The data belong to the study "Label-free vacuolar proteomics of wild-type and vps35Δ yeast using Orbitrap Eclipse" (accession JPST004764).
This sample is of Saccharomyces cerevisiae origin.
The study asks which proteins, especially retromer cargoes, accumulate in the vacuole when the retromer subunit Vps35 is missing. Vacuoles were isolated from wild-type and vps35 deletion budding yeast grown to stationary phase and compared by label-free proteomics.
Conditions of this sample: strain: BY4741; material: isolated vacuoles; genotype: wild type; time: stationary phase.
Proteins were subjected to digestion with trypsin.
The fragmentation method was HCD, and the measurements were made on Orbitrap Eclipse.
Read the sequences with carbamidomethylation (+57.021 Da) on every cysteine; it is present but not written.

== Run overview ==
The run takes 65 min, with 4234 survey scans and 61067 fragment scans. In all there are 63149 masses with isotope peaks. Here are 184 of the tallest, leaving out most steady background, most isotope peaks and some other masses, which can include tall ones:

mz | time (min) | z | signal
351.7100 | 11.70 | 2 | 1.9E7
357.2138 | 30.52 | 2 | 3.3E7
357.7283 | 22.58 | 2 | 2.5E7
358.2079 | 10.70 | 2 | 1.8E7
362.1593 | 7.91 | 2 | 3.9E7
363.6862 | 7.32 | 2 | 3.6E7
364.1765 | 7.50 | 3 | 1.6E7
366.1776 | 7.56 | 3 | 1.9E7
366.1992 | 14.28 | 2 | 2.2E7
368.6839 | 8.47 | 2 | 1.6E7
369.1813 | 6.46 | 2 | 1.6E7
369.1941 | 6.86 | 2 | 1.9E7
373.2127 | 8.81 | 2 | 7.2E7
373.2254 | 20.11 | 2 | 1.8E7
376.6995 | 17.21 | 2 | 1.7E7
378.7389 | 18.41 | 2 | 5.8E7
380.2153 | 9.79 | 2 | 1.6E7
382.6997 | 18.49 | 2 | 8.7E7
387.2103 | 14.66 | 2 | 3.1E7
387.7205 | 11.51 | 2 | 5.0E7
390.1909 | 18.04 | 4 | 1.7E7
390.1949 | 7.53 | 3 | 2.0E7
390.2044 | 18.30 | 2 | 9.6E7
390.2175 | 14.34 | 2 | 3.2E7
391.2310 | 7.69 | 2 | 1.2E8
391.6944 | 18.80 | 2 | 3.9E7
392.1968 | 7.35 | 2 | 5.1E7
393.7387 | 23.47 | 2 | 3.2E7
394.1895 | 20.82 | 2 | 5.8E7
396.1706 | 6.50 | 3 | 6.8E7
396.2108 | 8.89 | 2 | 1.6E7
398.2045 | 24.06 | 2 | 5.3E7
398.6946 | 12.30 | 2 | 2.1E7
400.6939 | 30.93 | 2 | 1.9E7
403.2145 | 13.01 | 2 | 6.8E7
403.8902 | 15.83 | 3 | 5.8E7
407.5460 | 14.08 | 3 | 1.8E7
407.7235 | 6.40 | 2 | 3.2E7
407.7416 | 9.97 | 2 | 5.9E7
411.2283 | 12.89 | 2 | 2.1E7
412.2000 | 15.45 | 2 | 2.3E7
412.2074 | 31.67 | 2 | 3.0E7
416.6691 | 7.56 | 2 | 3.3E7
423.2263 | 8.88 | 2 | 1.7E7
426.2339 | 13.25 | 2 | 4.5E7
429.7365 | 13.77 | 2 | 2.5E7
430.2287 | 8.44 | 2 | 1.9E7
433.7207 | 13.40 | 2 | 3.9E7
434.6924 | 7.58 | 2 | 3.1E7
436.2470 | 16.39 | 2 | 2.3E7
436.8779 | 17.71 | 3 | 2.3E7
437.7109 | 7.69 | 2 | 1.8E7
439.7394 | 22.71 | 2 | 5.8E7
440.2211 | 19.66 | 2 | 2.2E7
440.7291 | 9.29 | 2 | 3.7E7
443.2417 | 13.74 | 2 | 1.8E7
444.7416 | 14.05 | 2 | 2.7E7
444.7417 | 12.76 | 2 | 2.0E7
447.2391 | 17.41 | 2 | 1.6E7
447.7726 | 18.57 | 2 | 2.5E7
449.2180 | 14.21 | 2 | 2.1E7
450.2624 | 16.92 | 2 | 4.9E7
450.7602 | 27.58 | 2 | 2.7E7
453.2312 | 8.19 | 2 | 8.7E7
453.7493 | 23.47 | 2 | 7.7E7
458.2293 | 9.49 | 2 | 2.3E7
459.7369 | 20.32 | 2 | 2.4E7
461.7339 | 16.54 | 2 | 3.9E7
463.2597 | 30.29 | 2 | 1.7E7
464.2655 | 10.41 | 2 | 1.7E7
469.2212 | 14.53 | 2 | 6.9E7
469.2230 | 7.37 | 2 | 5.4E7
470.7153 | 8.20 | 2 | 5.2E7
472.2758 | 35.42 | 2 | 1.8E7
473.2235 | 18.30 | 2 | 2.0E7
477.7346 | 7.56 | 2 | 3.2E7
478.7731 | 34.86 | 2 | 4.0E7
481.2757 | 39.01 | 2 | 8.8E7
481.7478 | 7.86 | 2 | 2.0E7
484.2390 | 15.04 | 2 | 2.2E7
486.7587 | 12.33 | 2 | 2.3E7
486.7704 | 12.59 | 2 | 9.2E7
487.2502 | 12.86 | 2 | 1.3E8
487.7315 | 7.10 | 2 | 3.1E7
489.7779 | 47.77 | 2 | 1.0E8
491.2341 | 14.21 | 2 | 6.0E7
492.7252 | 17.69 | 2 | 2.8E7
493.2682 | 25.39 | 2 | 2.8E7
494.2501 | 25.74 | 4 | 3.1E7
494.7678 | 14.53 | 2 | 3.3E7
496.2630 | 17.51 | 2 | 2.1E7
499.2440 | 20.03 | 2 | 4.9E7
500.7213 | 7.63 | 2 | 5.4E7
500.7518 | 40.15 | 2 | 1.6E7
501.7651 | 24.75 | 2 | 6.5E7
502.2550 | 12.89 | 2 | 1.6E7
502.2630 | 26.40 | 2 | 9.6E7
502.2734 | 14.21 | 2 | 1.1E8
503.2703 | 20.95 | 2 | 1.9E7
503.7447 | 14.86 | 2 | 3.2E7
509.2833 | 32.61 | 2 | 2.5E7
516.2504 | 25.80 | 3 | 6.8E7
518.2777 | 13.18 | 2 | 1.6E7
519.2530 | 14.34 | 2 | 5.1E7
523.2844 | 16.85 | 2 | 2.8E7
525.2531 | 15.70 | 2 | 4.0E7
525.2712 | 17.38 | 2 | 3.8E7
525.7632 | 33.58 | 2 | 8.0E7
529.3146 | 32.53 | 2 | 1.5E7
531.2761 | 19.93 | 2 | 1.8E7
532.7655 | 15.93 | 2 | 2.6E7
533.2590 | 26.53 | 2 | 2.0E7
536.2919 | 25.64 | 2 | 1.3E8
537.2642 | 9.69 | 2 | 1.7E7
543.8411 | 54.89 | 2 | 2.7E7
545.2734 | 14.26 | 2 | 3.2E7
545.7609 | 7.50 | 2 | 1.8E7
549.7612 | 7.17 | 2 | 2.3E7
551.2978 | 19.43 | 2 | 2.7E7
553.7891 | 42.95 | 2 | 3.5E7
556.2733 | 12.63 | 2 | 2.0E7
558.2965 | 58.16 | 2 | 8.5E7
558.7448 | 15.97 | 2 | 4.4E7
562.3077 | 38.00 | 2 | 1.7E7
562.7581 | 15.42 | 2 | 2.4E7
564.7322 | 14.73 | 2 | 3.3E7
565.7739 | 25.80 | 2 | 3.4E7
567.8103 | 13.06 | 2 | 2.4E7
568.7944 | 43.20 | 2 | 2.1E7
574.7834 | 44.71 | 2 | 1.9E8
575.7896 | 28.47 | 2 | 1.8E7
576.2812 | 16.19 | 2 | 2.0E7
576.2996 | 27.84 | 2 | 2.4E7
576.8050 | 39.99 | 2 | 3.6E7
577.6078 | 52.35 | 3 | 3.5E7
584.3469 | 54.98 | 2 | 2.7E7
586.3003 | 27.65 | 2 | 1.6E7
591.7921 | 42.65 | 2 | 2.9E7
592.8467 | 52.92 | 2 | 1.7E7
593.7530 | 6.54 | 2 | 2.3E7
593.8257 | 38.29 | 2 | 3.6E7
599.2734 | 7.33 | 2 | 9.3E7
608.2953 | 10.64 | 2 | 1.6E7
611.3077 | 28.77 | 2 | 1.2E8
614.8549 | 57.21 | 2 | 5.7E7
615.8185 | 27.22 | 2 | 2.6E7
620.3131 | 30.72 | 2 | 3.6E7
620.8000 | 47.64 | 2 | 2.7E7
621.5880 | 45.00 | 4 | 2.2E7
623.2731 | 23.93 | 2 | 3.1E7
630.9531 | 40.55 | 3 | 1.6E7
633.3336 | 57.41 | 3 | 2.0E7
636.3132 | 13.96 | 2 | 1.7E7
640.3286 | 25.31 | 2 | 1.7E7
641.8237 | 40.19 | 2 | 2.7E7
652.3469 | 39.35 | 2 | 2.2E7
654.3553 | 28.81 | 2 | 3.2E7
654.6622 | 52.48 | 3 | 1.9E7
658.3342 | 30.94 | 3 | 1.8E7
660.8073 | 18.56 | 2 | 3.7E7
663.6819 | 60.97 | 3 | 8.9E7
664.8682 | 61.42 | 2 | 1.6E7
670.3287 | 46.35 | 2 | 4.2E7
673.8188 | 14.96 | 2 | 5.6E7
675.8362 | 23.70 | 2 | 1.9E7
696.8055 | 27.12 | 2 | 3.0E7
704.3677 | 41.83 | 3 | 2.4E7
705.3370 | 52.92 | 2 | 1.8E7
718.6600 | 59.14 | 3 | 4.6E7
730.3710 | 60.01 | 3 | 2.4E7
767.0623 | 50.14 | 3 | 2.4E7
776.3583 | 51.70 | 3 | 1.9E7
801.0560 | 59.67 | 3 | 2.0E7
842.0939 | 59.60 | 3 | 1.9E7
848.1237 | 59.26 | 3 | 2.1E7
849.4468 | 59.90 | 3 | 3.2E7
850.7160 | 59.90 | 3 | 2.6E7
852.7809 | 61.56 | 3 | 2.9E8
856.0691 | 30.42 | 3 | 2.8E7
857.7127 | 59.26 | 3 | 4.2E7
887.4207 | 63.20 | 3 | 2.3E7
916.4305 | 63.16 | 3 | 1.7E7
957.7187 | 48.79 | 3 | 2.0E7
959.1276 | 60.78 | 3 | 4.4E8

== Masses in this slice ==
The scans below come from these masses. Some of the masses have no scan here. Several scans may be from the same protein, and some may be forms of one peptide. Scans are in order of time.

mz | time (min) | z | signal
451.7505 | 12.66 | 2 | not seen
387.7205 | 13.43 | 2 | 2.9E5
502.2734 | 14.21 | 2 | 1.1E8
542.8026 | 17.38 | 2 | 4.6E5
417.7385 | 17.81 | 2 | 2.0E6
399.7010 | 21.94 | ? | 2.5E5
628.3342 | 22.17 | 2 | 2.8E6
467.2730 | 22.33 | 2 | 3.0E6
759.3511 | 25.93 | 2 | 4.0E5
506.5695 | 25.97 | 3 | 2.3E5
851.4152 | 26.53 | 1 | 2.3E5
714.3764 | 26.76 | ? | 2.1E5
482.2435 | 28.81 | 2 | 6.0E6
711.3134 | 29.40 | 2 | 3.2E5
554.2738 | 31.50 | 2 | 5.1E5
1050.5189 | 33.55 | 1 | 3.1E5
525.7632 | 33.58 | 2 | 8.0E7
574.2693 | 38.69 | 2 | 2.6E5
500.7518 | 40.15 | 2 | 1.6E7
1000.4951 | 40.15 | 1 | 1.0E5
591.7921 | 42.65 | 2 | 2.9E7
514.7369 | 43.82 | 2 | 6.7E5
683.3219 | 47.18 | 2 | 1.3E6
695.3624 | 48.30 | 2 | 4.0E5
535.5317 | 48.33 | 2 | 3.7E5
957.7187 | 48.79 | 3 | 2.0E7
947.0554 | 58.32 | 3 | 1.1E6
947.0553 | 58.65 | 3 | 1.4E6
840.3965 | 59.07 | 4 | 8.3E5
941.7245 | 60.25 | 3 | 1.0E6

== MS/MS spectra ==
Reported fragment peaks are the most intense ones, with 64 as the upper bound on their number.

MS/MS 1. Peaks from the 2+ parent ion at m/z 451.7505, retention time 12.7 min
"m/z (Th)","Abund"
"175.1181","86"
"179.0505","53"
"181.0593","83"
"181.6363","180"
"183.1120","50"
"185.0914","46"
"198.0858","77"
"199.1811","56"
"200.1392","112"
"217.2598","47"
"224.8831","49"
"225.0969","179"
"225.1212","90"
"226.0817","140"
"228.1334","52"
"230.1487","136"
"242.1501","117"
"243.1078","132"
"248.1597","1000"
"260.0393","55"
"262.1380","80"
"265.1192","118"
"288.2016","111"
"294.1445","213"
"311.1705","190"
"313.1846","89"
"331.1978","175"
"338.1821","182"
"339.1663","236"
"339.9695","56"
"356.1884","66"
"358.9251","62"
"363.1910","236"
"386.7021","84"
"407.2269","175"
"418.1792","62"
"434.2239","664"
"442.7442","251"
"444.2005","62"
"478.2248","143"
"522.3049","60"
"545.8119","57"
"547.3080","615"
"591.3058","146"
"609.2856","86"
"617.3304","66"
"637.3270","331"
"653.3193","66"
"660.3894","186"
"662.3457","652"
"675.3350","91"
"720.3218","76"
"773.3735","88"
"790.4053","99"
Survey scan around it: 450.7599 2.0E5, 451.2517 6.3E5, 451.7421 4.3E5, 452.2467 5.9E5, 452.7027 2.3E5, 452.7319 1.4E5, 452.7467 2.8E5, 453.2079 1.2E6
Sequence: QNIIADTK
Posterior probability: 99%
Protein: Aminopeptidase Y (APE3, P37302)
Interpreted peaks: int(NI-CO) at 200.1392 | b2-H2O at 225.0969 | b2-NH3 at 226.0817 | int(NI) at 228.1334 | y2-H2O at 230.1487 | b2 at 243.1078 | y2 at 248.1597 | b3-H2O at 338.1821 | b3-NH3 at 339.1663 | b3 at 356.1884 | y3 at 363.1910 | y4 at 434.2239 | precursor-H2O++ at 442.7442 | b5-H2O at 522.3049 | y5 at 547.3080 | b6-H2O at 637.3270 | y6 at 660.3894

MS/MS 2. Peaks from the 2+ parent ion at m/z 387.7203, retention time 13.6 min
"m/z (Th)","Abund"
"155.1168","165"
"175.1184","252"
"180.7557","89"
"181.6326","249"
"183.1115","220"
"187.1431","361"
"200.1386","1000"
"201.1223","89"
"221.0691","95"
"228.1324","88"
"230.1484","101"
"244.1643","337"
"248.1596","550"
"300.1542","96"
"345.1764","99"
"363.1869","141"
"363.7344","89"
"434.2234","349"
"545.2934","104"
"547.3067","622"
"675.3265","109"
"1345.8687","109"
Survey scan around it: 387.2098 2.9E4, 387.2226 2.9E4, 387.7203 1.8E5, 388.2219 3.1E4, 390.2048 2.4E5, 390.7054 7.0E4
Compared with scan 1, this peptide measures about 128.06 Da lighter. Shared peaks include that scan's y2, y3, y4 and y5. Moved by the same mass: scan 1's b3 to 228.1324 (b2 here).
Sequence: NIIADTK
Posterior probability: 99%
Protein: Aminopeptidase Y (APE3, P37302)
Interpreted peaks: a2 at 200.1386 | b2 at 228.1324 | y2-H2O at 230.1484 | y2 at 248.1596 | int(IAD) at 300.1542 | y3-H2O at 345.1764 | y3 at 363.1869 | y4 at 434.2234 | y5 at 547.3067

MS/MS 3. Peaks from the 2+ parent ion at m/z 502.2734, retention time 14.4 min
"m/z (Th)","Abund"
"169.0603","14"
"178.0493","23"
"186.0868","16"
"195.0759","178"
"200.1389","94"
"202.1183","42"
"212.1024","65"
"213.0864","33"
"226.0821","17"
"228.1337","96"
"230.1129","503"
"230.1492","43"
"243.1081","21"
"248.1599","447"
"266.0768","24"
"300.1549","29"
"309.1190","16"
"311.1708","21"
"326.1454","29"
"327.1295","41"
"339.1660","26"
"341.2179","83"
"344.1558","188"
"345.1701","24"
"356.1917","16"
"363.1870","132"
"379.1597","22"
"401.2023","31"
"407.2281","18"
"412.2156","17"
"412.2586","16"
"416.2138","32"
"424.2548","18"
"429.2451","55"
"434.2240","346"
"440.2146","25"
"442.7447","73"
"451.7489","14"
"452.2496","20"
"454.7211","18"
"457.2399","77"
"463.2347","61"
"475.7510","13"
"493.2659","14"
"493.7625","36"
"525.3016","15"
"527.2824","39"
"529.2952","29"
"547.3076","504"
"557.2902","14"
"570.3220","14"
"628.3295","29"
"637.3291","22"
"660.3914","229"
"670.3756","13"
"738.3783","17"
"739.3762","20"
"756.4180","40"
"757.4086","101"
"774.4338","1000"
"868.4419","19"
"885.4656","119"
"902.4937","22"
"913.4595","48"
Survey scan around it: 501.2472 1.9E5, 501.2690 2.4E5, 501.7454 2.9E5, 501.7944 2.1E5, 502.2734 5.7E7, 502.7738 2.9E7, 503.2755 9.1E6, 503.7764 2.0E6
Against scan 1, this peptide measures about 101.05 Da heavier. Shared peaks include that scan's y2, y3, y4, y5 and y6. Moved by the same mass: that scan's b2 to 344.1558 (b3 here), b3 to 457.2399 (b4 here).
Sequence: TQNIIADTK
Posterior probability: 99%
Protein: Aminopeptidase Y (APE3, P37302)
Interpreted peaks: int(NI-CO) at 200.1389 | a2 at 202.1183 | b2-H2O at 212.1024 | b2-NH3 at 213.0864 | int(NI) at 228.1337 | b2 at 230.1129 | y2-H2O at 230.1492 | int(QN) at 243.1081 | y2 at 248.1599 | int(IAD) at 300.1549 | b3-H2O at 326.1454 | b3-NH3 at 327.1295 | int(NII) at 341.2179 | b3 at 344.1558 | int(QNI) at 356.1917 | y3 at 363.1870 | int(IADT) at 401.2023 | y4-H2O at 416.2138 | a4 at 429.2451 | y4 at 434.2240 | b4-NH3 at 440.2146 | y8-H2O++ at 442.7447 | y8++ at 451.7489 | b4 at 457.2399 | precursor-H2O++ at 493.2659 | precursor-NH3++ at 493.7625 | y5-H2O at 529.2952 | y5 at 547.3076 | b5 at 570.3220 | y6 at 660.3914 | b7-H2O at 738.3783 | y7-H2O at 756.4180 | y7-NH3 at 757.4086 | y7 at 774.4338 | y8-NH3 at 885.4656 | y8 at 902.4937

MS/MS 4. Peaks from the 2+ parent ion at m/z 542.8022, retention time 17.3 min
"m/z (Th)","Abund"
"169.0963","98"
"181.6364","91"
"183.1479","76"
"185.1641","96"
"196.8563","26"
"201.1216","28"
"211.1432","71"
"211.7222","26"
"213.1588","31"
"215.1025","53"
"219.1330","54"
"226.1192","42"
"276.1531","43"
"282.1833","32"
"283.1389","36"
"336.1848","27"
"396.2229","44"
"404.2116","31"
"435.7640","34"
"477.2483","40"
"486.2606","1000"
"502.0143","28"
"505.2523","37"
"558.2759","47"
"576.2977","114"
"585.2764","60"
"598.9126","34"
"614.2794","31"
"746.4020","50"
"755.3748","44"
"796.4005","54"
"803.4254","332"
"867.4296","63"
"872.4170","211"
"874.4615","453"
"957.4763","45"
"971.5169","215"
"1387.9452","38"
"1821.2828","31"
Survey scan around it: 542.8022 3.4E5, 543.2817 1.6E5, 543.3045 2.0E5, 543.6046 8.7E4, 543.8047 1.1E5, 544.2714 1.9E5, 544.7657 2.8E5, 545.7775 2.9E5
Sequence: IPAGGIATGAEK
Posterior probability: 99%
Protein: Aminopeptidase Y (APE3, P37302)
Interpreted peaks: int(PA) at 169.0963 | a2 at 183.1479 | b2 at 211.1432 | int(PAG) at 226.1192 | y2 at 276.1531 | b3 at 282.1833 | int(PAGG) at 283.1389 | y7-H2O++ at 336.1848 | b5 at 396.2229 | y4 at 404.2116 | y11++ at 486.2606 | y6 at 576.2977 | y8 at 746.4020 | y9 at 803.4254 | y10 at 874.4615 | y11 at 971.5169

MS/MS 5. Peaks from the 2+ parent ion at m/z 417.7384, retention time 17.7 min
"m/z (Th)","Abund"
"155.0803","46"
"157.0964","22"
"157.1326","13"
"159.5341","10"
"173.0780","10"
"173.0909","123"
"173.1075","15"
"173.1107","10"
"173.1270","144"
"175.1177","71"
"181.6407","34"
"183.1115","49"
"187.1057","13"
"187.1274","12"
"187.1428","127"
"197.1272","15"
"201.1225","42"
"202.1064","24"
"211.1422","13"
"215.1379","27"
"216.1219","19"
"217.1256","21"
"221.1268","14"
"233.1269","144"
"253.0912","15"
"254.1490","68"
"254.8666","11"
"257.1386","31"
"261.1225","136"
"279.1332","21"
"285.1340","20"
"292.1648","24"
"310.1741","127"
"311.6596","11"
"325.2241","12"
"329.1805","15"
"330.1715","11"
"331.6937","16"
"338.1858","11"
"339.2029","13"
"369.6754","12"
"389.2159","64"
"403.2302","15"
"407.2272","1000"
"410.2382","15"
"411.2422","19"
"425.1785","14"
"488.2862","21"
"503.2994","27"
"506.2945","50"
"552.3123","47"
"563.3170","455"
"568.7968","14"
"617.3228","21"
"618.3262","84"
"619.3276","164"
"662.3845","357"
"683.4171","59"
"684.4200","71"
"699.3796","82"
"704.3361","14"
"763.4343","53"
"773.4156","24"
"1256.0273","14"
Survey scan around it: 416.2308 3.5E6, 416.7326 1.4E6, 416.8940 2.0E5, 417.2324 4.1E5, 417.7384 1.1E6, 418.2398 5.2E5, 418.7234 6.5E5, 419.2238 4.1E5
Sequence: ATVGVPYK
Posterior probability: 99%
Protein: Aminopeptidase Y (APE3, P37302)
Interpreted peaks: b2-H2O at 155.0803 | int(VG) at 157.0964 | b2 at 173.0909 | int(TV-CO) at 173.1270 | int(TV-H2O) at 183.1115 | int(VP) at 197.1272 | int(TV) at 201.1225 | int(PY-CO) at 233.1269 | b3-H2O at 254.1490 | int(PY) at 261.1225 | y2-H2O at 292.1648 | y2 at 310.1741 | b4 at 329.1805 | y6++ at 331.6937 | y3-H2O at 389.2159 | y3 at 407.2272 | b5-H2O at 410.2382 | y4-H2O at 488.2862 | y4 at 506.2945 | y5 at 563.3170 | y6 at 662.3845 | y7 at 763.4343

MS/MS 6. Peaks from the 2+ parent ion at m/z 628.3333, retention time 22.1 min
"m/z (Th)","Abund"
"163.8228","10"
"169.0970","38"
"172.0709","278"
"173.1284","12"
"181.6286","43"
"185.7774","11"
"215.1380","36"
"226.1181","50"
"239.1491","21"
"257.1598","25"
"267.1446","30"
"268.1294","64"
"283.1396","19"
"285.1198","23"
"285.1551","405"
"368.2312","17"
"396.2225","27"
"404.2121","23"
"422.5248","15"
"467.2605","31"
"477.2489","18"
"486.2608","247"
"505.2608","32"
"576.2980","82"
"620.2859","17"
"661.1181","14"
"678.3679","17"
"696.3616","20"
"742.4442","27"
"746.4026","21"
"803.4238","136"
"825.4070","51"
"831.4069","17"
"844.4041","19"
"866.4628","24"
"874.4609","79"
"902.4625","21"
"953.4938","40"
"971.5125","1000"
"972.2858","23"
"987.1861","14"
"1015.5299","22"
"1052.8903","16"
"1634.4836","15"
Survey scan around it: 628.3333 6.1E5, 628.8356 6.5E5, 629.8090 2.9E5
Against scan 4, this peptide measures about 171.06 Da heavier. Shared peaks include scan 4's y4, y6, y8, y9, y10, y11 and y11++.
Sequence: NGIPAGGIATGAEK
Posterior probability: 99%
Protein: Aminopeptidase Y (APE3, P37302)
Interpreted peaks: int(PA) at 169.0970 | b2 at 172.0709 | int(PAG) at 226.1181 | a3 at 257.1598 | b3-H2O at 267.1446 | b3-NH3 at 268.1294 | int(PAGG) at 283.1396 | b3 at 285.1551 | int(PAGGI) at 396.2225 | y4 at 404.2121 | int(PAGGIA) at 467.2605 | y11++ at 486.2608 | y5 at 505.2608 | y6 at 576.2980 | y8 at 746.4026 | y9 at 803.4238 | y10 at 874.4609 | y11 at 971.5125

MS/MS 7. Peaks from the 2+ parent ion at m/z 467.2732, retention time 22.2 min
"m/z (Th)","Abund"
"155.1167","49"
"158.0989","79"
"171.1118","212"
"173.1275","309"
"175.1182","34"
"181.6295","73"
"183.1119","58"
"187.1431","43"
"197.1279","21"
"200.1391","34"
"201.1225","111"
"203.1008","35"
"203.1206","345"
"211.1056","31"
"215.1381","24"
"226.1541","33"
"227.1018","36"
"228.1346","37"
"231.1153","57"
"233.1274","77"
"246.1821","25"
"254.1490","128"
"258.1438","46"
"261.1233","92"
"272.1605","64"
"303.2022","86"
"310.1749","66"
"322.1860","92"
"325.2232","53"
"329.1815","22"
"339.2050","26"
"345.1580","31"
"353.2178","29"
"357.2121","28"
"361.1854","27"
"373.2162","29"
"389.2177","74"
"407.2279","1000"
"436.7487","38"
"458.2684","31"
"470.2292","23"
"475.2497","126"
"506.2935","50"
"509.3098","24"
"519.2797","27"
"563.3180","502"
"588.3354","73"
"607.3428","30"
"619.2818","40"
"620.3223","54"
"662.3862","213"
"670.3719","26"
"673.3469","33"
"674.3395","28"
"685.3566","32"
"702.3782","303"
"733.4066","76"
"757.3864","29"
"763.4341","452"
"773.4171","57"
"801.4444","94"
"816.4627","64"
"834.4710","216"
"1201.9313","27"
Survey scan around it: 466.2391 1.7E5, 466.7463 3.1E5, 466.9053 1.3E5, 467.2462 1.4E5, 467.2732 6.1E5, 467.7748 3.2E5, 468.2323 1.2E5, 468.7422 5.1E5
Against scan 5, this peptide measures about 99.07 Da heavier. The peaks in common include that scan's y2, y3, y4, y5, y6 and y7. Moved by the same mass: scan 5's b2 to 272.1605 (b3 here).
Sequence: VATVGVPYK
Posterior probability: 99%
Protein: Aminopeptidase Y (APE3, P37302)
Interpreted peaks: b2 at 171.1118 | int(TV-CO) at 173.1275 | int(TV-H2O) at 183.1119 | int(VP) at 197.1279 | int(TV) at 201.1225 | int(PY-CO) at 233.1274 | b3-H2O at 254.1490 | int(TVG) at 258.1438 | int(PY) at 261.1233 | b3 at 272.1605 | y2 at 310.1749 | int(ATVG) at 329.1815 | b4-H2O at 353.2178 | int(TVGV) at 357.2121 | y7-H2O++ at 373.2162 | y3-H2O at 389.2177 | y3 at 407.2279 | precursor-H2O++ at 458.2684 | y4 at 506.2935 | b6-H2O at 509.3098 | y5 at 563.3180 | y6 at 662.3862 | y7 at 763.4341 | y8-H2O at 816.4627 | y8 at 834.4710

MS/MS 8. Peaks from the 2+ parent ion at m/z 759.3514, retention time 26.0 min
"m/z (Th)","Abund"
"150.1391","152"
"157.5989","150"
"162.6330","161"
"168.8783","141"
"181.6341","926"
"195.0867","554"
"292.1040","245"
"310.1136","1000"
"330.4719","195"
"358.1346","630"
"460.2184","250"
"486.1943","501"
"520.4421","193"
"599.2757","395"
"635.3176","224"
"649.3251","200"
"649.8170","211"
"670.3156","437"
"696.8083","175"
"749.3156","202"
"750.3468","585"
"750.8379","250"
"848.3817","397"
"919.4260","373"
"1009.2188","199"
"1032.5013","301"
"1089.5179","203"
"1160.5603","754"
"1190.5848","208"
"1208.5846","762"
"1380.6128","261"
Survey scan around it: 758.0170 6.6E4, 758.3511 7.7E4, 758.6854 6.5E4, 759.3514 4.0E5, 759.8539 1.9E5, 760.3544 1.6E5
Sequence: HGDPDNIVALGAHSD
Posterior probability: 99%
Protein: Aminopeptidase Y (APE3, P37302)
Interpreted peaks: b2 at 195.0867 | b3-H2O at 292.1040 | b3 at 310.1136 | y3 at 358.1346 | b9++ at 460.2184 | y5 at 486.1943 | y6 at 599.2757 | b13++ at 649.3251 | y7 at 670.3156 | b7 at 749.3156 | precursor-H2O++ at 750.3468 | precursor-NH3++ at 750.8379 | b8 at 848.3817 | b9 at 919.4260 | b10 at 1032.5013 | b11 at 1089.5179 | b12 at 1160.5603 | y12-H2O at 1190.5848 | y12 at 1208.5846 | y14 at 1380.6128

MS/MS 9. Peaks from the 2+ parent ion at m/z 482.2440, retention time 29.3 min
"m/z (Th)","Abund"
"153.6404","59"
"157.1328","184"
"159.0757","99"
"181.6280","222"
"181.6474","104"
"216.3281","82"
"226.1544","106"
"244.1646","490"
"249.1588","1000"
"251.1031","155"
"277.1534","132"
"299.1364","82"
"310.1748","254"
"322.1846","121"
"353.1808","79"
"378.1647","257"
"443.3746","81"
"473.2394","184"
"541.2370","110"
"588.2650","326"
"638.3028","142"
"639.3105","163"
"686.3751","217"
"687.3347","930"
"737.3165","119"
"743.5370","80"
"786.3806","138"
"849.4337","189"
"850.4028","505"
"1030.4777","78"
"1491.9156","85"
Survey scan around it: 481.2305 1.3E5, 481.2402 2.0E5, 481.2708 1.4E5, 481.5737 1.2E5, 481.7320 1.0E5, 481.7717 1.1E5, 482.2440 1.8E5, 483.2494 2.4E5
Sequence: LYVDYYK
Posterior probability: 99%
Protein: Aminopeptidase Y (APE3, P37302)
Interpreted peaks: a2 at 249.1588 | b2 at 277.1534 | y2 at 310.1748 | int(YVD) at 378.1647 | y3 at 473.2394 | y4 at 588.2650 | y5 at 687.3347 | y6 at 850.4028

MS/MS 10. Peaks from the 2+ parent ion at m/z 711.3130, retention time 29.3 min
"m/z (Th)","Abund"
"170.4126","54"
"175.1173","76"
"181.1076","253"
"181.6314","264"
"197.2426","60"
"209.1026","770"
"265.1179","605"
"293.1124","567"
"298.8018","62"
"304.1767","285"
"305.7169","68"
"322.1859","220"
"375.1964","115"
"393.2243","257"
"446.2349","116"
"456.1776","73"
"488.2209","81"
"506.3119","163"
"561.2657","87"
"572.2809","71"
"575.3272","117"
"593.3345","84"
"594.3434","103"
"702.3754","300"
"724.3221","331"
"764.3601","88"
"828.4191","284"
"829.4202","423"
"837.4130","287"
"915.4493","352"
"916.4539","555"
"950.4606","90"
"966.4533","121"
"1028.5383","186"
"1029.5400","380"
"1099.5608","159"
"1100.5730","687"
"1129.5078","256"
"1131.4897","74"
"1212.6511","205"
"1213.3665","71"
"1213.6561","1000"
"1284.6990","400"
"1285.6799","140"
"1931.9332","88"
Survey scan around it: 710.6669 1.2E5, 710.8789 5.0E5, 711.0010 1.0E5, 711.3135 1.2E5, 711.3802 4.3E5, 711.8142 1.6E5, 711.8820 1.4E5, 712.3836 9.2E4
Sequence: YEYEIYDANNK
Posterior probability: 99%
Protein: Aminopeptidase Y (APE3, P37302)
Interpreted peaks: a2 at 265.1179 | b2 at 293.1124 | y3 at 375.1964 | y4 at 446.2349 | b3 at 456.1776 | y5 at 561.2657 | y6 at 724.3221 | y7 at 837.4130 | y8 at 966.4533 | y9 at 1129.5078

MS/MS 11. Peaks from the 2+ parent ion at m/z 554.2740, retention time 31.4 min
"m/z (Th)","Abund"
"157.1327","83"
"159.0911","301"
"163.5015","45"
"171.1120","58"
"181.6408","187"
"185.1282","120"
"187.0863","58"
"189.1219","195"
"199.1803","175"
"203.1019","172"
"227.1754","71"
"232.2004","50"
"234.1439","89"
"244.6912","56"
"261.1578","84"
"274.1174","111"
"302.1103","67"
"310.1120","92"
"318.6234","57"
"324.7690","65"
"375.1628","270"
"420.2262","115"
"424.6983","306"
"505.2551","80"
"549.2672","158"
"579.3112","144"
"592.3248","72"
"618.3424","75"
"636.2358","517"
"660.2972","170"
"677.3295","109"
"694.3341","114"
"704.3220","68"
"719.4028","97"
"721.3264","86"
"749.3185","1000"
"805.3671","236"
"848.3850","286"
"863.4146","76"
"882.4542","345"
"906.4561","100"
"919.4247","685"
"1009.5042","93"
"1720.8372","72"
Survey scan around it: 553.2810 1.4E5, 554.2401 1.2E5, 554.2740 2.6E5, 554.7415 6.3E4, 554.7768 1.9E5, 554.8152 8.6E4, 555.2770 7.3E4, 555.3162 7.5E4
Relative to scan 8, this peptide measures about 410.15 Da lighter. Shared peaks include that scan's b3, b7, b8 and b9. Moved by the same mass: scan 8's y6 to 189.1219 (y2 here).
Sequence: HGDPDNIVALG
Posterior probability: 99%
Protein: Aminopeptidase Y (APE3, P37302)
Interpreted peaks: int(AL-CO) at 157.1327 | y2-H2O at 171.1120 | int(AL) at 185.1282 | y2 at 189.1219 | b3 at 310.1120 | b6++ at 318.6234 | b7++ at 375.1628 | b8++ at 424.6983 | b6 at 636.2358 | a7 at 721.3264 | b7 at 749.3185 | b8 at 848.3850 | b9 at 919.4247

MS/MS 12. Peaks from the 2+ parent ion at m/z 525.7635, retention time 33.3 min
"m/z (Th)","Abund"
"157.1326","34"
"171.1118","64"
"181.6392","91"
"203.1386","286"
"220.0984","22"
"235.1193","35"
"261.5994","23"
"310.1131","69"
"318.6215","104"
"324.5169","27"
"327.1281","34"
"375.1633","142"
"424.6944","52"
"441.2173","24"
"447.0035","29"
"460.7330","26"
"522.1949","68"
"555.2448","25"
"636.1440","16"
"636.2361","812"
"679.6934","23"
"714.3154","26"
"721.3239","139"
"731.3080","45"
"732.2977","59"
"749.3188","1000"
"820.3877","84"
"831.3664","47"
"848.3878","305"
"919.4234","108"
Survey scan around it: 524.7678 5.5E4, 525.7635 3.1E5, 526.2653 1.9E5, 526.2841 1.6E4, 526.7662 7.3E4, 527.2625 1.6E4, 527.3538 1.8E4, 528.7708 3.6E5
Relative to scan 11, this peptide measures about 57.02 Da lighter. The peaks in common include scan 11's b3, b6, b6++, b7, b7++, b8, b8++ and b9.
Sequence: HGDPDNIVAL
Posterior probability: 99%
Protein: Aminopeptidase Y (APE3, P37302)
Interpreted peaks: int(VA) at 171.1118 | y2 at 203.1386 | b5++ at 261.5994 | b3 at 310.1131 | b6++ at 318.6215 | int(PDN) at 327.1281 | b7++ at 375.1633 | b8++ at 424.6944 | b5 at 522.1949 | b6 at 636.2361 | a7 at 721.3239 | b7-H2O at 731.3080 | b7-NH3 at 732.2977 | b7 at 749.3188 | a8 at 820.3877 | b8-NH3 at 831.3664 | b8 at 848.3878 | b9 at 919.4234

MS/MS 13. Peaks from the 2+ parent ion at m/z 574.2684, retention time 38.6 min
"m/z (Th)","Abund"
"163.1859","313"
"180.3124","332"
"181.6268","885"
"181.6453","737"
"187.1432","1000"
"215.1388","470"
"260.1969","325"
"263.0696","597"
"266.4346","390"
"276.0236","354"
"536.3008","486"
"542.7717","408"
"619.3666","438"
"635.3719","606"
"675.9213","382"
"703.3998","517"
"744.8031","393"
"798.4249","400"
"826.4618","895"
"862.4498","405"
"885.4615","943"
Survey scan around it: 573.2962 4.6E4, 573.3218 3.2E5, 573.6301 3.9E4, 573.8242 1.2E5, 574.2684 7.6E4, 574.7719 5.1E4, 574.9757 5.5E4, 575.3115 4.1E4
Sequence: M(ox)DSYVEFIK
Posterior probability: 99%
Protein: Aminopeptidase Y (APE3, P37302)
Interpreted peaks: y2 at 260.1969 | b2 at 263.0696 | y4 at 536.3008 | y5 at 635.3719 | y6 at 798.4249 | y7 at 885.4615

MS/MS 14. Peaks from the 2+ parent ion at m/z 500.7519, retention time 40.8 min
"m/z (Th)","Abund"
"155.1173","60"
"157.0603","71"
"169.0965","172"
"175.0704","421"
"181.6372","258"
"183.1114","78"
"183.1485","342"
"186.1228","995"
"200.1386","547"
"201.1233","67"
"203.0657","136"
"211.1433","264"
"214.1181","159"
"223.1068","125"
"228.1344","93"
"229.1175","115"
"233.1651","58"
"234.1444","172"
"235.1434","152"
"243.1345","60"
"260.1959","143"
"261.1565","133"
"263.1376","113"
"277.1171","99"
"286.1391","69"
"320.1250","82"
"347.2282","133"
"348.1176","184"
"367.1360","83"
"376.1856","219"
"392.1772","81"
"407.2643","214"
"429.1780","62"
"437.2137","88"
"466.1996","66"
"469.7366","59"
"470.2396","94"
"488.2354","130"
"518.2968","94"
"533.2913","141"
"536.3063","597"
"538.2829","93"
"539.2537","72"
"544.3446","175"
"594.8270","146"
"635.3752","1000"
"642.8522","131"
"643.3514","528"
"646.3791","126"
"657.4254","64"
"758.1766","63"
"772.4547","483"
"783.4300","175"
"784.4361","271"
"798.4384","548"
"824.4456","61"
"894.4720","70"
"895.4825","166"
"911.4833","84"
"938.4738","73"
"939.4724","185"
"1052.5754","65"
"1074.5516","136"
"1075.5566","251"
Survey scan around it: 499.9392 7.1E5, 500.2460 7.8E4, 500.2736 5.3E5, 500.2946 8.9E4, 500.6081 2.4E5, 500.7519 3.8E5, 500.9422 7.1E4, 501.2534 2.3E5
Against scan 13, the neutral mass is about 147.03 Da lighter. The peaks in common include scan 13's y2, y4, y5 and y6.
Sequence: DSYVEFIK
Posterior probability: 99%
Protein: Aminopeptidase Y (APE3, P37302)
Interpreted peaks: a2 at 175.0704 | b2 at 203.0657 | y2 at 260.1959 | b3-H2O at 348.1176 | int(VEF) at 376.1856 | int(YVE) at 392.1772 | y3 at 407.2643 | y4-H2O at 518.2968 | y4 at 536.3063 | y5 at 635.3752 | y6 at 798.4384

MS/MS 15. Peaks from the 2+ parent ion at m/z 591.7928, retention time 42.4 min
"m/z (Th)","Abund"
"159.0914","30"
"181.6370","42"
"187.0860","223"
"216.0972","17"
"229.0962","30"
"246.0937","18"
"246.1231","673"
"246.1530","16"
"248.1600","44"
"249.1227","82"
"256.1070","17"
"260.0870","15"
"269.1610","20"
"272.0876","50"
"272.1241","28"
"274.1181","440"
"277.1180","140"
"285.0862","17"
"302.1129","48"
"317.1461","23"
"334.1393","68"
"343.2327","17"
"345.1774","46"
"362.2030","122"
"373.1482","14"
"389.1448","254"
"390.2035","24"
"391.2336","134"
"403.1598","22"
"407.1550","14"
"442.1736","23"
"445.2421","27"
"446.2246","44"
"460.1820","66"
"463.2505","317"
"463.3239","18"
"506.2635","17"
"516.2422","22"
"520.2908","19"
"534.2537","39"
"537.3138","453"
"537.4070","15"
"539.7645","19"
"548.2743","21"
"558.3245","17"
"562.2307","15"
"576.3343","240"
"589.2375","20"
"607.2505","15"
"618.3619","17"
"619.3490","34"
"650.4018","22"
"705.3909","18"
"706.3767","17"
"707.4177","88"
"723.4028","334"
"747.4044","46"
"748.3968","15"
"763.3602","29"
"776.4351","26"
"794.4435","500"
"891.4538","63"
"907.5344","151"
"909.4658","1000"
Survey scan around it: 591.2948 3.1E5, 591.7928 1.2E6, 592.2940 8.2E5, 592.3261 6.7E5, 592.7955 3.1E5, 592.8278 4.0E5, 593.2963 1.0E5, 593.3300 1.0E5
Sequence: SWDAFITNTK
Posterior probability: 99%
Protein: Aminopeptidase Y (APE3, P37302)
Interpreted peaks: imm W at 159.0914 | int(TN) at 216.0972 | a2 at 246.1231 | y2 at 248.1600 | b2-H2O at 256.1070 | b2 at 274.1181 | int(WD) at 302.1129 | int(TNT) at 317.1461 | int(DAF) at 334.1393 | y3-NH3 at 345.1774 | y3 at 362.2030 | int(WDA) at 373.1482 | b3 at 389.1448 | b4-H2O at 442.1736 | y4-H2O at 445.2421 | y4-NH3 at 446.2246 | b4 at 460.1820 | y4 at 463.2505 | y9-NH3++ at 539.7645 | y9++ at 548.2743 | y5-H2O at 558.3245 | y5 at 576.3343 | b5-H2O at 589.2375 | b5 at 607.2505 | y6-H2O at 705.3909 | y6-NH3 at 706.3767 | y6 at 723.4028 | y7-H2O at 776.4351 | y7 at 794.4435 | y8-H2O at 891.4538 | y8 at 909.4658

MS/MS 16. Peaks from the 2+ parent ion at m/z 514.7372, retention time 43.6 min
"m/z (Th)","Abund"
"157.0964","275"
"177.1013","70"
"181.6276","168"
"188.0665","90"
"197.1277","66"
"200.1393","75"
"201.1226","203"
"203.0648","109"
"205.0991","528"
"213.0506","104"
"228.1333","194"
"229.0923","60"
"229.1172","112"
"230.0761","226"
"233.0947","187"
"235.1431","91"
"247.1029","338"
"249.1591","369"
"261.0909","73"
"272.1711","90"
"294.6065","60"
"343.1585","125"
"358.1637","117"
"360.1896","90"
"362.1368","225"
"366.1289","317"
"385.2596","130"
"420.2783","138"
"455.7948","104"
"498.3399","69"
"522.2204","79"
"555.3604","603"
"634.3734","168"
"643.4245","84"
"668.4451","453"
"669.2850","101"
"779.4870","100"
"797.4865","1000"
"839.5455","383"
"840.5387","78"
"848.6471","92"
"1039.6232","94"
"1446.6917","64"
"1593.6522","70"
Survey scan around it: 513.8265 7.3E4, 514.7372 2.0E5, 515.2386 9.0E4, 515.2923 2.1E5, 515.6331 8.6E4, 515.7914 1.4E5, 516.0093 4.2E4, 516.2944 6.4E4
Sequence: SDYVGFINN
Posterior probability: 99%
Protein: Aminopeptidase Y (APE3, P37302)
Interpreted peaks: b2 at 203.0648 | y2-H2O at 229.0923 | y2-NH3 at 230.0761 | y2 at 247.1029 | y3-NH3 at 343.1585 | y3 at 360.1896 | b3 at 366.1289 | b5 at 522.2204 | b6 at 669.2850

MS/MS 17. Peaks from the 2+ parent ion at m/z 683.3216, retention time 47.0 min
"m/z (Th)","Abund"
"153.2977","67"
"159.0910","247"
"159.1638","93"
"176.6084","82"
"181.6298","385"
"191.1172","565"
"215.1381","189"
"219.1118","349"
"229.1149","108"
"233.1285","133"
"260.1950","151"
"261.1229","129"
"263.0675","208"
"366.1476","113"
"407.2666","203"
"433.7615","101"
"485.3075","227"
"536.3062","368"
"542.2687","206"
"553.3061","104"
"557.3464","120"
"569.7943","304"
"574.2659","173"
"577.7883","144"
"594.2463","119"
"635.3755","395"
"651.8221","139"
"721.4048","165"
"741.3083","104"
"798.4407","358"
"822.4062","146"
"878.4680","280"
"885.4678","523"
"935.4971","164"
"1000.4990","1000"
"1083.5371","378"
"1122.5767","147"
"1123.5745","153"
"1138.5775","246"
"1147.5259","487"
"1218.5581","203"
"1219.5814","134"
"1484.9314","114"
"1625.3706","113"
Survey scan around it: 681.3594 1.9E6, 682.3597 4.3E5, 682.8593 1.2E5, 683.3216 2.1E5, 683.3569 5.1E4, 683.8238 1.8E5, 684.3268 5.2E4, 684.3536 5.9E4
Against scan 13, this peptide measures about 218.11 Da heavier. Recurring here: scan 13's y2, y4, y5, y6 and y7.
Sequence: FAM(ox)DSYVEFIK
Posterior probability: 99%
Protein: Aminopeptidase Y (APE3, P37302)
Interpreted peaks: a2 at 191.1172 | b2 at 219.1118 | y2 at 260.1950 | int(M(ox)D) at 263.0675 | b3 at 366.1476 | y3 at 407.2666 | y4 at 536.3062 | y9-CH4SO++ at 542.2687 | y9++ at 574.2659 | y5 at 635.3755 | y6 at 798.4407 | y7 at 885.4678 | y8 at 1000.4990 | y9-CH4SO at 1083.5371 | y9 at 1147.5259 | y10 at 1218.5581

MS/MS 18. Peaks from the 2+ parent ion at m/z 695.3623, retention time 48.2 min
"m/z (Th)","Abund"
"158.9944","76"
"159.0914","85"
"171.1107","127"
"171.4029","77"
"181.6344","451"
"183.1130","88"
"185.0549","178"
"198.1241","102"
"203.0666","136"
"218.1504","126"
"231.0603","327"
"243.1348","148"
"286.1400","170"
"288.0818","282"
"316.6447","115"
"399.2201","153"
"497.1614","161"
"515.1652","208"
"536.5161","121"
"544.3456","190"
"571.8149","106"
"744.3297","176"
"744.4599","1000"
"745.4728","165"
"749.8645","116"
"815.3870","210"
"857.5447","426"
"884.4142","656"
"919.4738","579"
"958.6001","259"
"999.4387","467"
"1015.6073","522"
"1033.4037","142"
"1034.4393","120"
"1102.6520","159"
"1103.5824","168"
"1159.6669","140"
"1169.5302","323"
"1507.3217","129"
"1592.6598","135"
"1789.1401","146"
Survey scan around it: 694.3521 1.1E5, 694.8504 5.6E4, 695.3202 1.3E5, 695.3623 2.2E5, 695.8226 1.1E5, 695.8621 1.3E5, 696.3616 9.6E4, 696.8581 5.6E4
Sequence: DDGSGTISLLNVAK
Posterior probability: 99%
Protein: Aminopeptidase Y (APE3, P37302)
Interpreted peaks: int(VA) at 171.1107 | a2 at 203.0666 | y2 at 218.1504 | b2 at 231.0603 | b3 at 288.0818 | b6-H2O at 515.1652 | y5 at 544.3456 | y12-NH3++ at 571.8149 | y7 at 744.4599 | y8 at 857.5447 | y9 at 958.6001 | y10 at 1015.6073 | y11 at 1102.6520 | y12 at 1159.6669

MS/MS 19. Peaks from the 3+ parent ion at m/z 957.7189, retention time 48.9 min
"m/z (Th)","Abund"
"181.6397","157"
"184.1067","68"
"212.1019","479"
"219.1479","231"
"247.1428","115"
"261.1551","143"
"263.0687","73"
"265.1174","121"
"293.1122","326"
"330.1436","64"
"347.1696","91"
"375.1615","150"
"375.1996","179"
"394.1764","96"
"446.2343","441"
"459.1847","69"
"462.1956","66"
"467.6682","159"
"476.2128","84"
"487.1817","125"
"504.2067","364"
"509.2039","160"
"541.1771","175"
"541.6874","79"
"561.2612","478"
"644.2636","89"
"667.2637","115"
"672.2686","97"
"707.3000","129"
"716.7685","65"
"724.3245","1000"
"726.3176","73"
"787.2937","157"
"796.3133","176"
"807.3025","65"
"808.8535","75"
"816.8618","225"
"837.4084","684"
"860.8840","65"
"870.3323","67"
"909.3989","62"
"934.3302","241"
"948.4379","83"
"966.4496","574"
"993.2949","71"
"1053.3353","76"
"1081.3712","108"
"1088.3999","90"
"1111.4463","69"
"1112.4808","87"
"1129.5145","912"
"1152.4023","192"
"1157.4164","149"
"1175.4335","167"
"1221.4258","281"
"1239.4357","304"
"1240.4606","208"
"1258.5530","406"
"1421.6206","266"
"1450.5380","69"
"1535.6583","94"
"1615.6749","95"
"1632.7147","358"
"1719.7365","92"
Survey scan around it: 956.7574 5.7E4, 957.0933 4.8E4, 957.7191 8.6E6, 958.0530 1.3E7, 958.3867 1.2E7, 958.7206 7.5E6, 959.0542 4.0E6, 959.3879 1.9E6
Relative to scan 10, the neutral mass is about 1449.52 Da heavier. The peaks in common include scan 10's y3, y4, y5, y6, y7, y8 and y9.
Sequence: VFM(ox)DYDMM(diox)ASPNYEYEIYDANNK
Posterior probability: 55%
Other possibilities: VFM(ox)DYDM(diox)MASPNYEYEIYDANNK (35%)
Localization is not certain.
Protein: Aminopeptidase Y (APE3, P37302)
Interpreted peaks (best match): int(PN-CO) at 184.1067 | int(PN) at 212.1019 | a2 at 219.1479 | b2 at 247.1428 | y2 at 261.1551 | int(M(ox)D) at 263.0687 | int(YE-CO) at 265.1174 | int(YE) at 293.1122 | y3 at 375.1996 | b3 at 394.1764 | y4 at 446.2343 | int(SPNY) at 462.1956 | int(PNYE) at 504.2067 | b4 at 509.2039 | y5 at 561.2612 | b5 at 672.2686 | y6-NH3 at 707.3000 | y6 at 724.3245 | b6 at 787.2937 | int(PNYEYE) at 796.3133 | y13++ at 816.8618 | y7 at 837.4084 | y8-H2O at 948.4379 | y8 at 966.4496 | b8 at 1081.3712 | b9-CH4SO at 1088.3999 | y9-NH3 at 1112.4808 | y9 at 1129.5145 | b9 at 1152.4023 | b10-CH4SO at 1175.4335 | b10-H2O at 1221.4258 | b10 at 1239.4357 | y10 at 1258.5530 | y11 at 1421.6206 | b12 at 1450.5380 | y12 at 1535.6583 | y13-NH3 at 1615.6749 | y13 at 1632.7147 | y14 at 1719.7365

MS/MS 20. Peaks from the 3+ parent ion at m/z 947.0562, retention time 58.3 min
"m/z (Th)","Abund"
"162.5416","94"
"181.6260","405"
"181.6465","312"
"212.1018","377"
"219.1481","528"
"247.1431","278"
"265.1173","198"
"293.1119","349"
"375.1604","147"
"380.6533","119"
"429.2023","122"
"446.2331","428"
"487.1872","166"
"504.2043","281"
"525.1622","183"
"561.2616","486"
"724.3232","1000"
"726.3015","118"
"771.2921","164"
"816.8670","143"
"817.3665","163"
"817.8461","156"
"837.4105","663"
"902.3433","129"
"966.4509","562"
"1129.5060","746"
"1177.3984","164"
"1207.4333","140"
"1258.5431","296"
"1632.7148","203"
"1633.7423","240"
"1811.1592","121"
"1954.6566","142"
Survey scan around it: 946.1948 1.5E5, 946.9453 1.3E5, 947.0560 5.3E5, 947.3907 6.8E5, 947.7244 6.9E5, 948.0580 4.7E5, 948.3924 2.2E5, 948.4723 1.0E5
Against scan 10, the neutral mass is about 1417.54 Da heavier. The peaks in common include scan 10's y4, y5, y6, y7, y8 and y9.
Sequence: VFMDYDMM(ox)ASPNYEYEIYDANNK
Posterior probability: 90%
Other possibilities: VFMDYDM(ox)MASPNYEYEIYDANNK (10%)
Localization is not certain.
Protein: Aminopeptidase Y (APE3, P37302)
Interpreted peaks (best match): int(PN) at 212.1018 | a2 at 219.1481 | b2 at 247.1431 | int(YE-CO) at 265.1173 | int(YE) at 293.1119 | y4-NH3 at 429.2023 | y4 at 446.2331 | int(PNYE) at 504.2043 | int(MDYD) at 525.1622 | y5 at 561.2616 | y6 at 724.3232 | b6 at 771.2921 | y13++ at 816.8670 | y13++ iso1 at 817.3665 | y7 at 837.4105 | b7 at 902.3433 | y8 at 966.4509 | y9 at 1129.5060 | b10 at 1207.4333 | y10 at 1258.5431 | y13 at 1632.7148

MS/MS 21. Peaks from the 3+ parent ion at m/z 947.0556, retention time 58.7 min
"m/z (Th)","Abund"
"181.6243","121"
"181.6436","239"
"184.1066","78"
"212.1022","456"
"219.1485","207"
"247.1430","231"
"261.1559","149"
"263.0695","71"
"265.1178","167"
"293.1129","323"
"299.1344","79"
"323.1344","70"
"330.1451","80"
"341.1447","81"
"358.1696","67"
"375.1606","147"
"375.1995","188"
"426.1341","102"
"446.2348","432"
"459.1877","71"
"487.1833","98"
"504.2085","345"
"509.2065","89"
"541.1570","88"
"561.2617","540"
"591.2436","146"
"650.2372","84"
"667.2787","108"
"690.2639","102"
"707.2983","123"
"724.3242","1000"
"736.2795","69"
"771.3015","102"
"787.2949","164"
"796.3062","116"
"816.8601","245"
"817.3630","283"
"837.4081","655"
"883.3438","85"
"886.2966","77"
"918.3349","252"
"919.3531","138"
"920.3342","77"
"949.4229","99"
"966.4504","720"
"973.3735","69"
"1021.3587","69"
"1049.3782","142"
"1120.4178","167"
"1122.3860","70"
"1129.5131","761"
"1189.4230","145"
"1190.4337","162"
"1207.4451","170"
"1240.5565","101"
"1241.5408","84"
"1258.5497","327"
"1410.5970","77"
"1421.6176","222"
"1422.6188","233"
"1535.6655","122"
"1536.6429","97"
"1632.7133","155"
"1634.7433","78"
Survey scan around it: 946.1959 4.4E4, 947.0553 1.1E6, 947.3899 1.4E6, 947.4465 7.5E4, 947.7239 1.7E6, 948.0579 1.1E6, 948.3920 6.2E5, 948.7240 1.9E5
Same precursor as scan 20 and at about the same time. A modification may sit on another residue here, which would move the fragments between the two sites. Recurring here: scan 20's y5, y6, y7, y8, y9, y10, y13 and y13++.
Sequence: VFM(ox)DYDMMASPNYEYEIYDANNK
Posterior probability: 95%
Other possibilities: VFMDYDM(ox)MASPNYEYEIYDANNK (5%)
Localization is not certain.
Protein: Aminopeptidase Y (APE3, P37302)
Interpreted peaks (best match): int(PN-CO) at 184.1066 | int(PN) at 212.1022 | a2 at 219.1485 | b2 at 247.1430 | y2 at 261.1559 | int(M(ox)D) at 263.0695 | int(YE-CO) at 265.1178 | int(YE) at 293.1129 | int(SPN) at 299.1344 | y3-NH3 at 358.1696 | y3 at 375.1995 | int(M(ox)DY) at 426.1341 | y4 at 446.2348 | int(PNYE) at 504.2085 | b4 at 509.2065 | int(M(ox)DYD) at 541.1570 | y5 at 561.2617 | y6-NH3 at 707.2983 | y6 at 724.3242 | b6 at 787.2949 | y13++ at 816.8601 | y13++ iso1 at 817.3630 | y7 at 837.4081 | b7 at 918.3349 | y8-NH3 at 949.4229 | y8 at 966.4504 | b8 at 1049.3782 | b9 at 1120.4178 | y9 at 1129.5131 | b10-H2O at 1189.4230 | b10-H2O iso1 at 1190.4337 | b10 at 1207.4451 | y10-H2O at 1240.5565 | y10 at 1258.5497 | y11 at 1421.6176 | y11 iso1 at 1422.6188 | y12 at 1535.6655 | y13 at 1632.7133

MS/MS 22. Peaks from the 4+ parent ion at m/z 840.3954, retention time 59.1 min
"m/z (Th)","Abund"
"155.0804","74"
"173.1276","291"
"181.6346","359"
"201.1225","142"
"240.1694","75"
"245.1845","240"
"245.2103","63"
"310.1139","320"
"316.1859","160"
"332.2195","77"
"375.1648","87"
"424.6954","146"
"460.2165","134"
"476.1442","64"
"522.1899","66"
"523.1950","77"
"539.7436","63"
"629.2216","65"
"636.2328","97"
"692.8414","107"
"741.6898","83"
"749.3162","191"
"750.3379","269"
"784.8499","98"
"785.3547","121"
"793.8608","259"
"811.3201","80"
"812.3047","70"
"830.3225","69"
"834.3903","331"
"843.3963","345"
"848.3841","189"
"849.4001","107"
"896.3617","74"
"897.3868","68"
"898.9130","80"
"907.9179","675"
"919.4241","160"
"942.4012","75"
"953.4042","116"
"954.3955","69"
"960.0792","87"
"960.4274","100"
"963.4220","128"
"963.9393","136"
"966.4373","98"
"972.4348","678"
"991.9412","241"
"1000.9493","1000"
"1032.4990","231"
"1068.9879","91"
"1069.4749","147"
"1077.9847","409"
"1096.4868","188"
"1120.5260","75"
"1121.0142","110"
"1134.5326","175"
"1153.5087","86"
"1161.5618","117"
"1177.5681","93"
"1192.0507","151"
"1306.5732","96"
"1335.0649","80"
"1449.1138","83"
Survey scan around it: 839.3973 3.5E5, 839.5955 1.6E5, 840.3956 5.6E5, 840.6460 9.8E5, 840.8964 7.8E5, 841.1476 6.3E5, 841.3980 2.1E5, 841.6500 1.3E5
Against scan 8, the neutral mass is about 1840.86 Da heavier. Recurring here: scan 8's b3, b7, b8, b9, b9++ and b10.
Sequence: HGDPDNIVALGAHSDSVEEGPGINDDGSGTISLL
Posterior probability: 99%
Protein: Aminopeptidase Y (APE3, P37302)
Interpreted peaks: int(GP) at 155.0804 | int(IS-CO) at 173.1276 | int(IS) at 201.1225 | y2 at 245.1845 | b3 at 310.1139 | y3 at 332.2195 | b7++ at 375.1648 | b8++ at 424.6954 | b9++ at 460.2165 | b5 at 522.1899 | b6 at 636.2328 | b14++ at 692.8414 | b7 at 749.3162 | b15++ at 750.3379 | b16-H2O++ at 784.8499 | b16-NH3++ at 785.3547 | b16++ at 793.8608 | b17-H2O++ at 834.3903 | b17++ at 843.3963 | b8 at 848.3841 | b18-H2O++ at 898.9130 | b18++ at 907.9179 | b9 at 919.4241 | b19-H2O++ at 963.4220 | b19-NH3++ at 963.9393 | b19++ at 972.4348 | b20-H2O++ at 991.9412 | b20++ at 1000.9493 | b10 at 1032.4990 | b22-H2O++ at 1068.9879 | b22-NH3++ at 1069.4749 | b22++ at 1077.9847 | b23++ at 1134.5326 | b26++ at 1306.5732 | b27++ at 1335.0649 | b30-NH3++ at 1449.1138

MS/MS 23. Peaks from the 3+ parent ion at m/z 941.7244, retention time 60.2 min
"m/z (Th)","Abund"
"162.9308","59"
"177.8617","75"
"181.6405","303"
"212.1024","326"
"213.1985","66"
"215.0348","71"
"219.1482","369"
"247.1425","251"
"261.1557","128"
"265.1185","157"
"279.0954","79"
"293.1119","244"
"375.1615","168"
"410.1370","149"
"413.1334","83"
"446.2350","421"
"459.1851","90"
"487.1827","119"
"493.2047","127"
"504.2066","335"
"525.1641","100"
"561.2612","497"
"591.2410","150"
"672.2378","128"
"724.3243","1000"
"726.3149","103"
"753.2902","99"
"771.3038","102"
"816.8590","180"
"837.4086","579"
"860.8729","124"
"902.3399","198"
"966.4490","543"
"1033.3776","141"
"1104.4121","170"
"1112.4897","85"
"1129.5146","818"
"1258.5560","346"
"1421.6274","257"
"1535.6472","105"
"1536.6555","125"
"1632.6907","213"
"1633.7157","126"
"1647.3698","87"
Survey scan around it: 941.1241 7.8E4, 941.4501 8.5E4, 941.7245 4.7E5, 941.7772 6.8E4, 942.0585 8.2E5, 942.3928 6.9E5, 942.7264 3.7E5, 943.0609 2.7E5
Compared with scan 21, the neutral mass is about 15.99 Da lighter. Shared peaks include scan 21's y6, y7, y8, y9, y10, y11, y12 and y13++. Moved by the same mass: that scan's b4 to 493.2047, b6 to 771.3038, b7 to 902.3399, b8 to 1033.3776, b9 to 1104.4121.
Sequence: VFMDYDMMASPNYEYEIYDANNK
Posterior probability: 99%
Protein: Aminopeptidase Y (APE3, P37302)
Interpreted peaks: int(PN) at 212.1024 | a2 at 219.1482 | b2 at 247.1425 | y2 at 261.1557 | int(YE-CO) at 265.1185 | int(DY) at 279.0954 | int(YE) at 293.1119 | int(MDY) at 410.1370 | y4 at 446.2350 | b4 at 493.2047 | int(PNYE) at 504.2066 | int(MDYD) at 525.1641 | y5 at 561.2612 | y6 at 724.3243 | b6-H2O at 753.2902 | b6 at 771.3038 | y13++ at 816.8590 | y7 at 837.4086 | b7 at 902.3399 | y8 at 966.4490 | b8 at 1033.3776 | b9 at 1104.4121 | y9-NH3 at 1112.4897 | y9 at 1129.5146 | y10 at 1258.5560 | y11 at 1421.6274 | y12 at 1535.6472 | y12 iso1 at 1536.6555

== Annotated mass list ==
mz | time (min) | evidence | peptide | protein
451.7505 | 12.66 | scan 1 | QNIIADTK | APE3
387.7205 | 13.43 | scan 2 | NIIADTK | APE3
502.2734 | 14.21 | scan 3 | TQNIIADTK | APE3
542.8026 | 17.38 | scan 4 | IPAGGIATGAEK | APE3
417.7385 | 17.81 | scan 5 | ATVGVPYK | APE3
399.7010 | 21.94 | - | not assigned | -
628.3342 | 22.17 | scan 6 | NGIPAGGIATGAEK | APE3
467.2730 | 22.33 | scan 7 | VATVGVPYK | APE3
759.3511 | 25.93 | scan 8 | HGDPDNIVALGAHSD | APE3
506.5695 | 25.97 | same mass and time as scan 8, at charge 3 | HGDPDNIVALGAHSD | APE3
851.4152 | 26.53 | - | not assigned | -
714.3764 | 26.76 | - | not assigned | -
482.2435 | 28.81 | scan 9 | LYVDYYK | APE3
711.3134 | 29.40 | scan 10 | YEYEIYDANNK | APE3
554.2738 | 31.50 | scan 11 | HGDPDNIVALG | APE3
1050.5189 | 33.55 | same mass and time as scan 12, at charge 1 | HGDPDNIVAL | APE3
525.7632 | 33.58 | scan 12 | HGDPDNIVAL | APE3
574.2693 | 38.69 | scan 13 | M(ox)DSYVEFIK | APE3
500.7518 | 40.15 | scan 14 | DSYVEFIK | APE3
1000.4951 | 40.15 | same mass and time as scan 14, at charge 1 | DSYVEFIK | APE3
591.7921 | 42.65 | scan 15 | SWDAFITNTK | APE3
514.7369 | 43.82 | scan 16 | SDYVGFINN | APE3
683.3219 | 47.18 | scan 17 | FAM(ox)DSYVEFIK | APE3
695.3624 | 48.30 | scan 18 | DDGSGTISLLNVAK | APE3
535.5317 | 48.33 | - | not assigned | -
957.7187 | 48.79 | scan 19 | VFM(ox)DYDMM(diox)ASPNYEYEIYDANNK (site uncertain) | APE3
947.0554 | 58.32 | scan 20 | VFMDYDMM(ox)ASPNYEYEIYDANNK (site uncertain) | APE3
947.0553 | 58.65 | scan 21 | VFM(ox)DYDMMASPNYEYEIYDANNK (site uncertain) | APE3
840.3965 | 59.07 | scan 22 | HGDPDNIVALGAHSDSVEEGPGINDDGSGTISLL | APE3
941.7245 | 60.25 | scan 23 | VFMDYDMMASPNYEYEIYDANNK | APE3

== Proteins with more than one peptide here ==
- Scans 1, 2, 3, 4, 5, 6, 7, 8, 9, 10, 11, 12, 13, 14, 15, 16, 17, 18, 19, 20, 21, 22 and 23: 20 peptides of Aminopeptidase Y (APE3, P37302). These scans cover residues 255-263, 282-339, 382-404, 416-422, 437-458 and 482-491 of its 537 residues.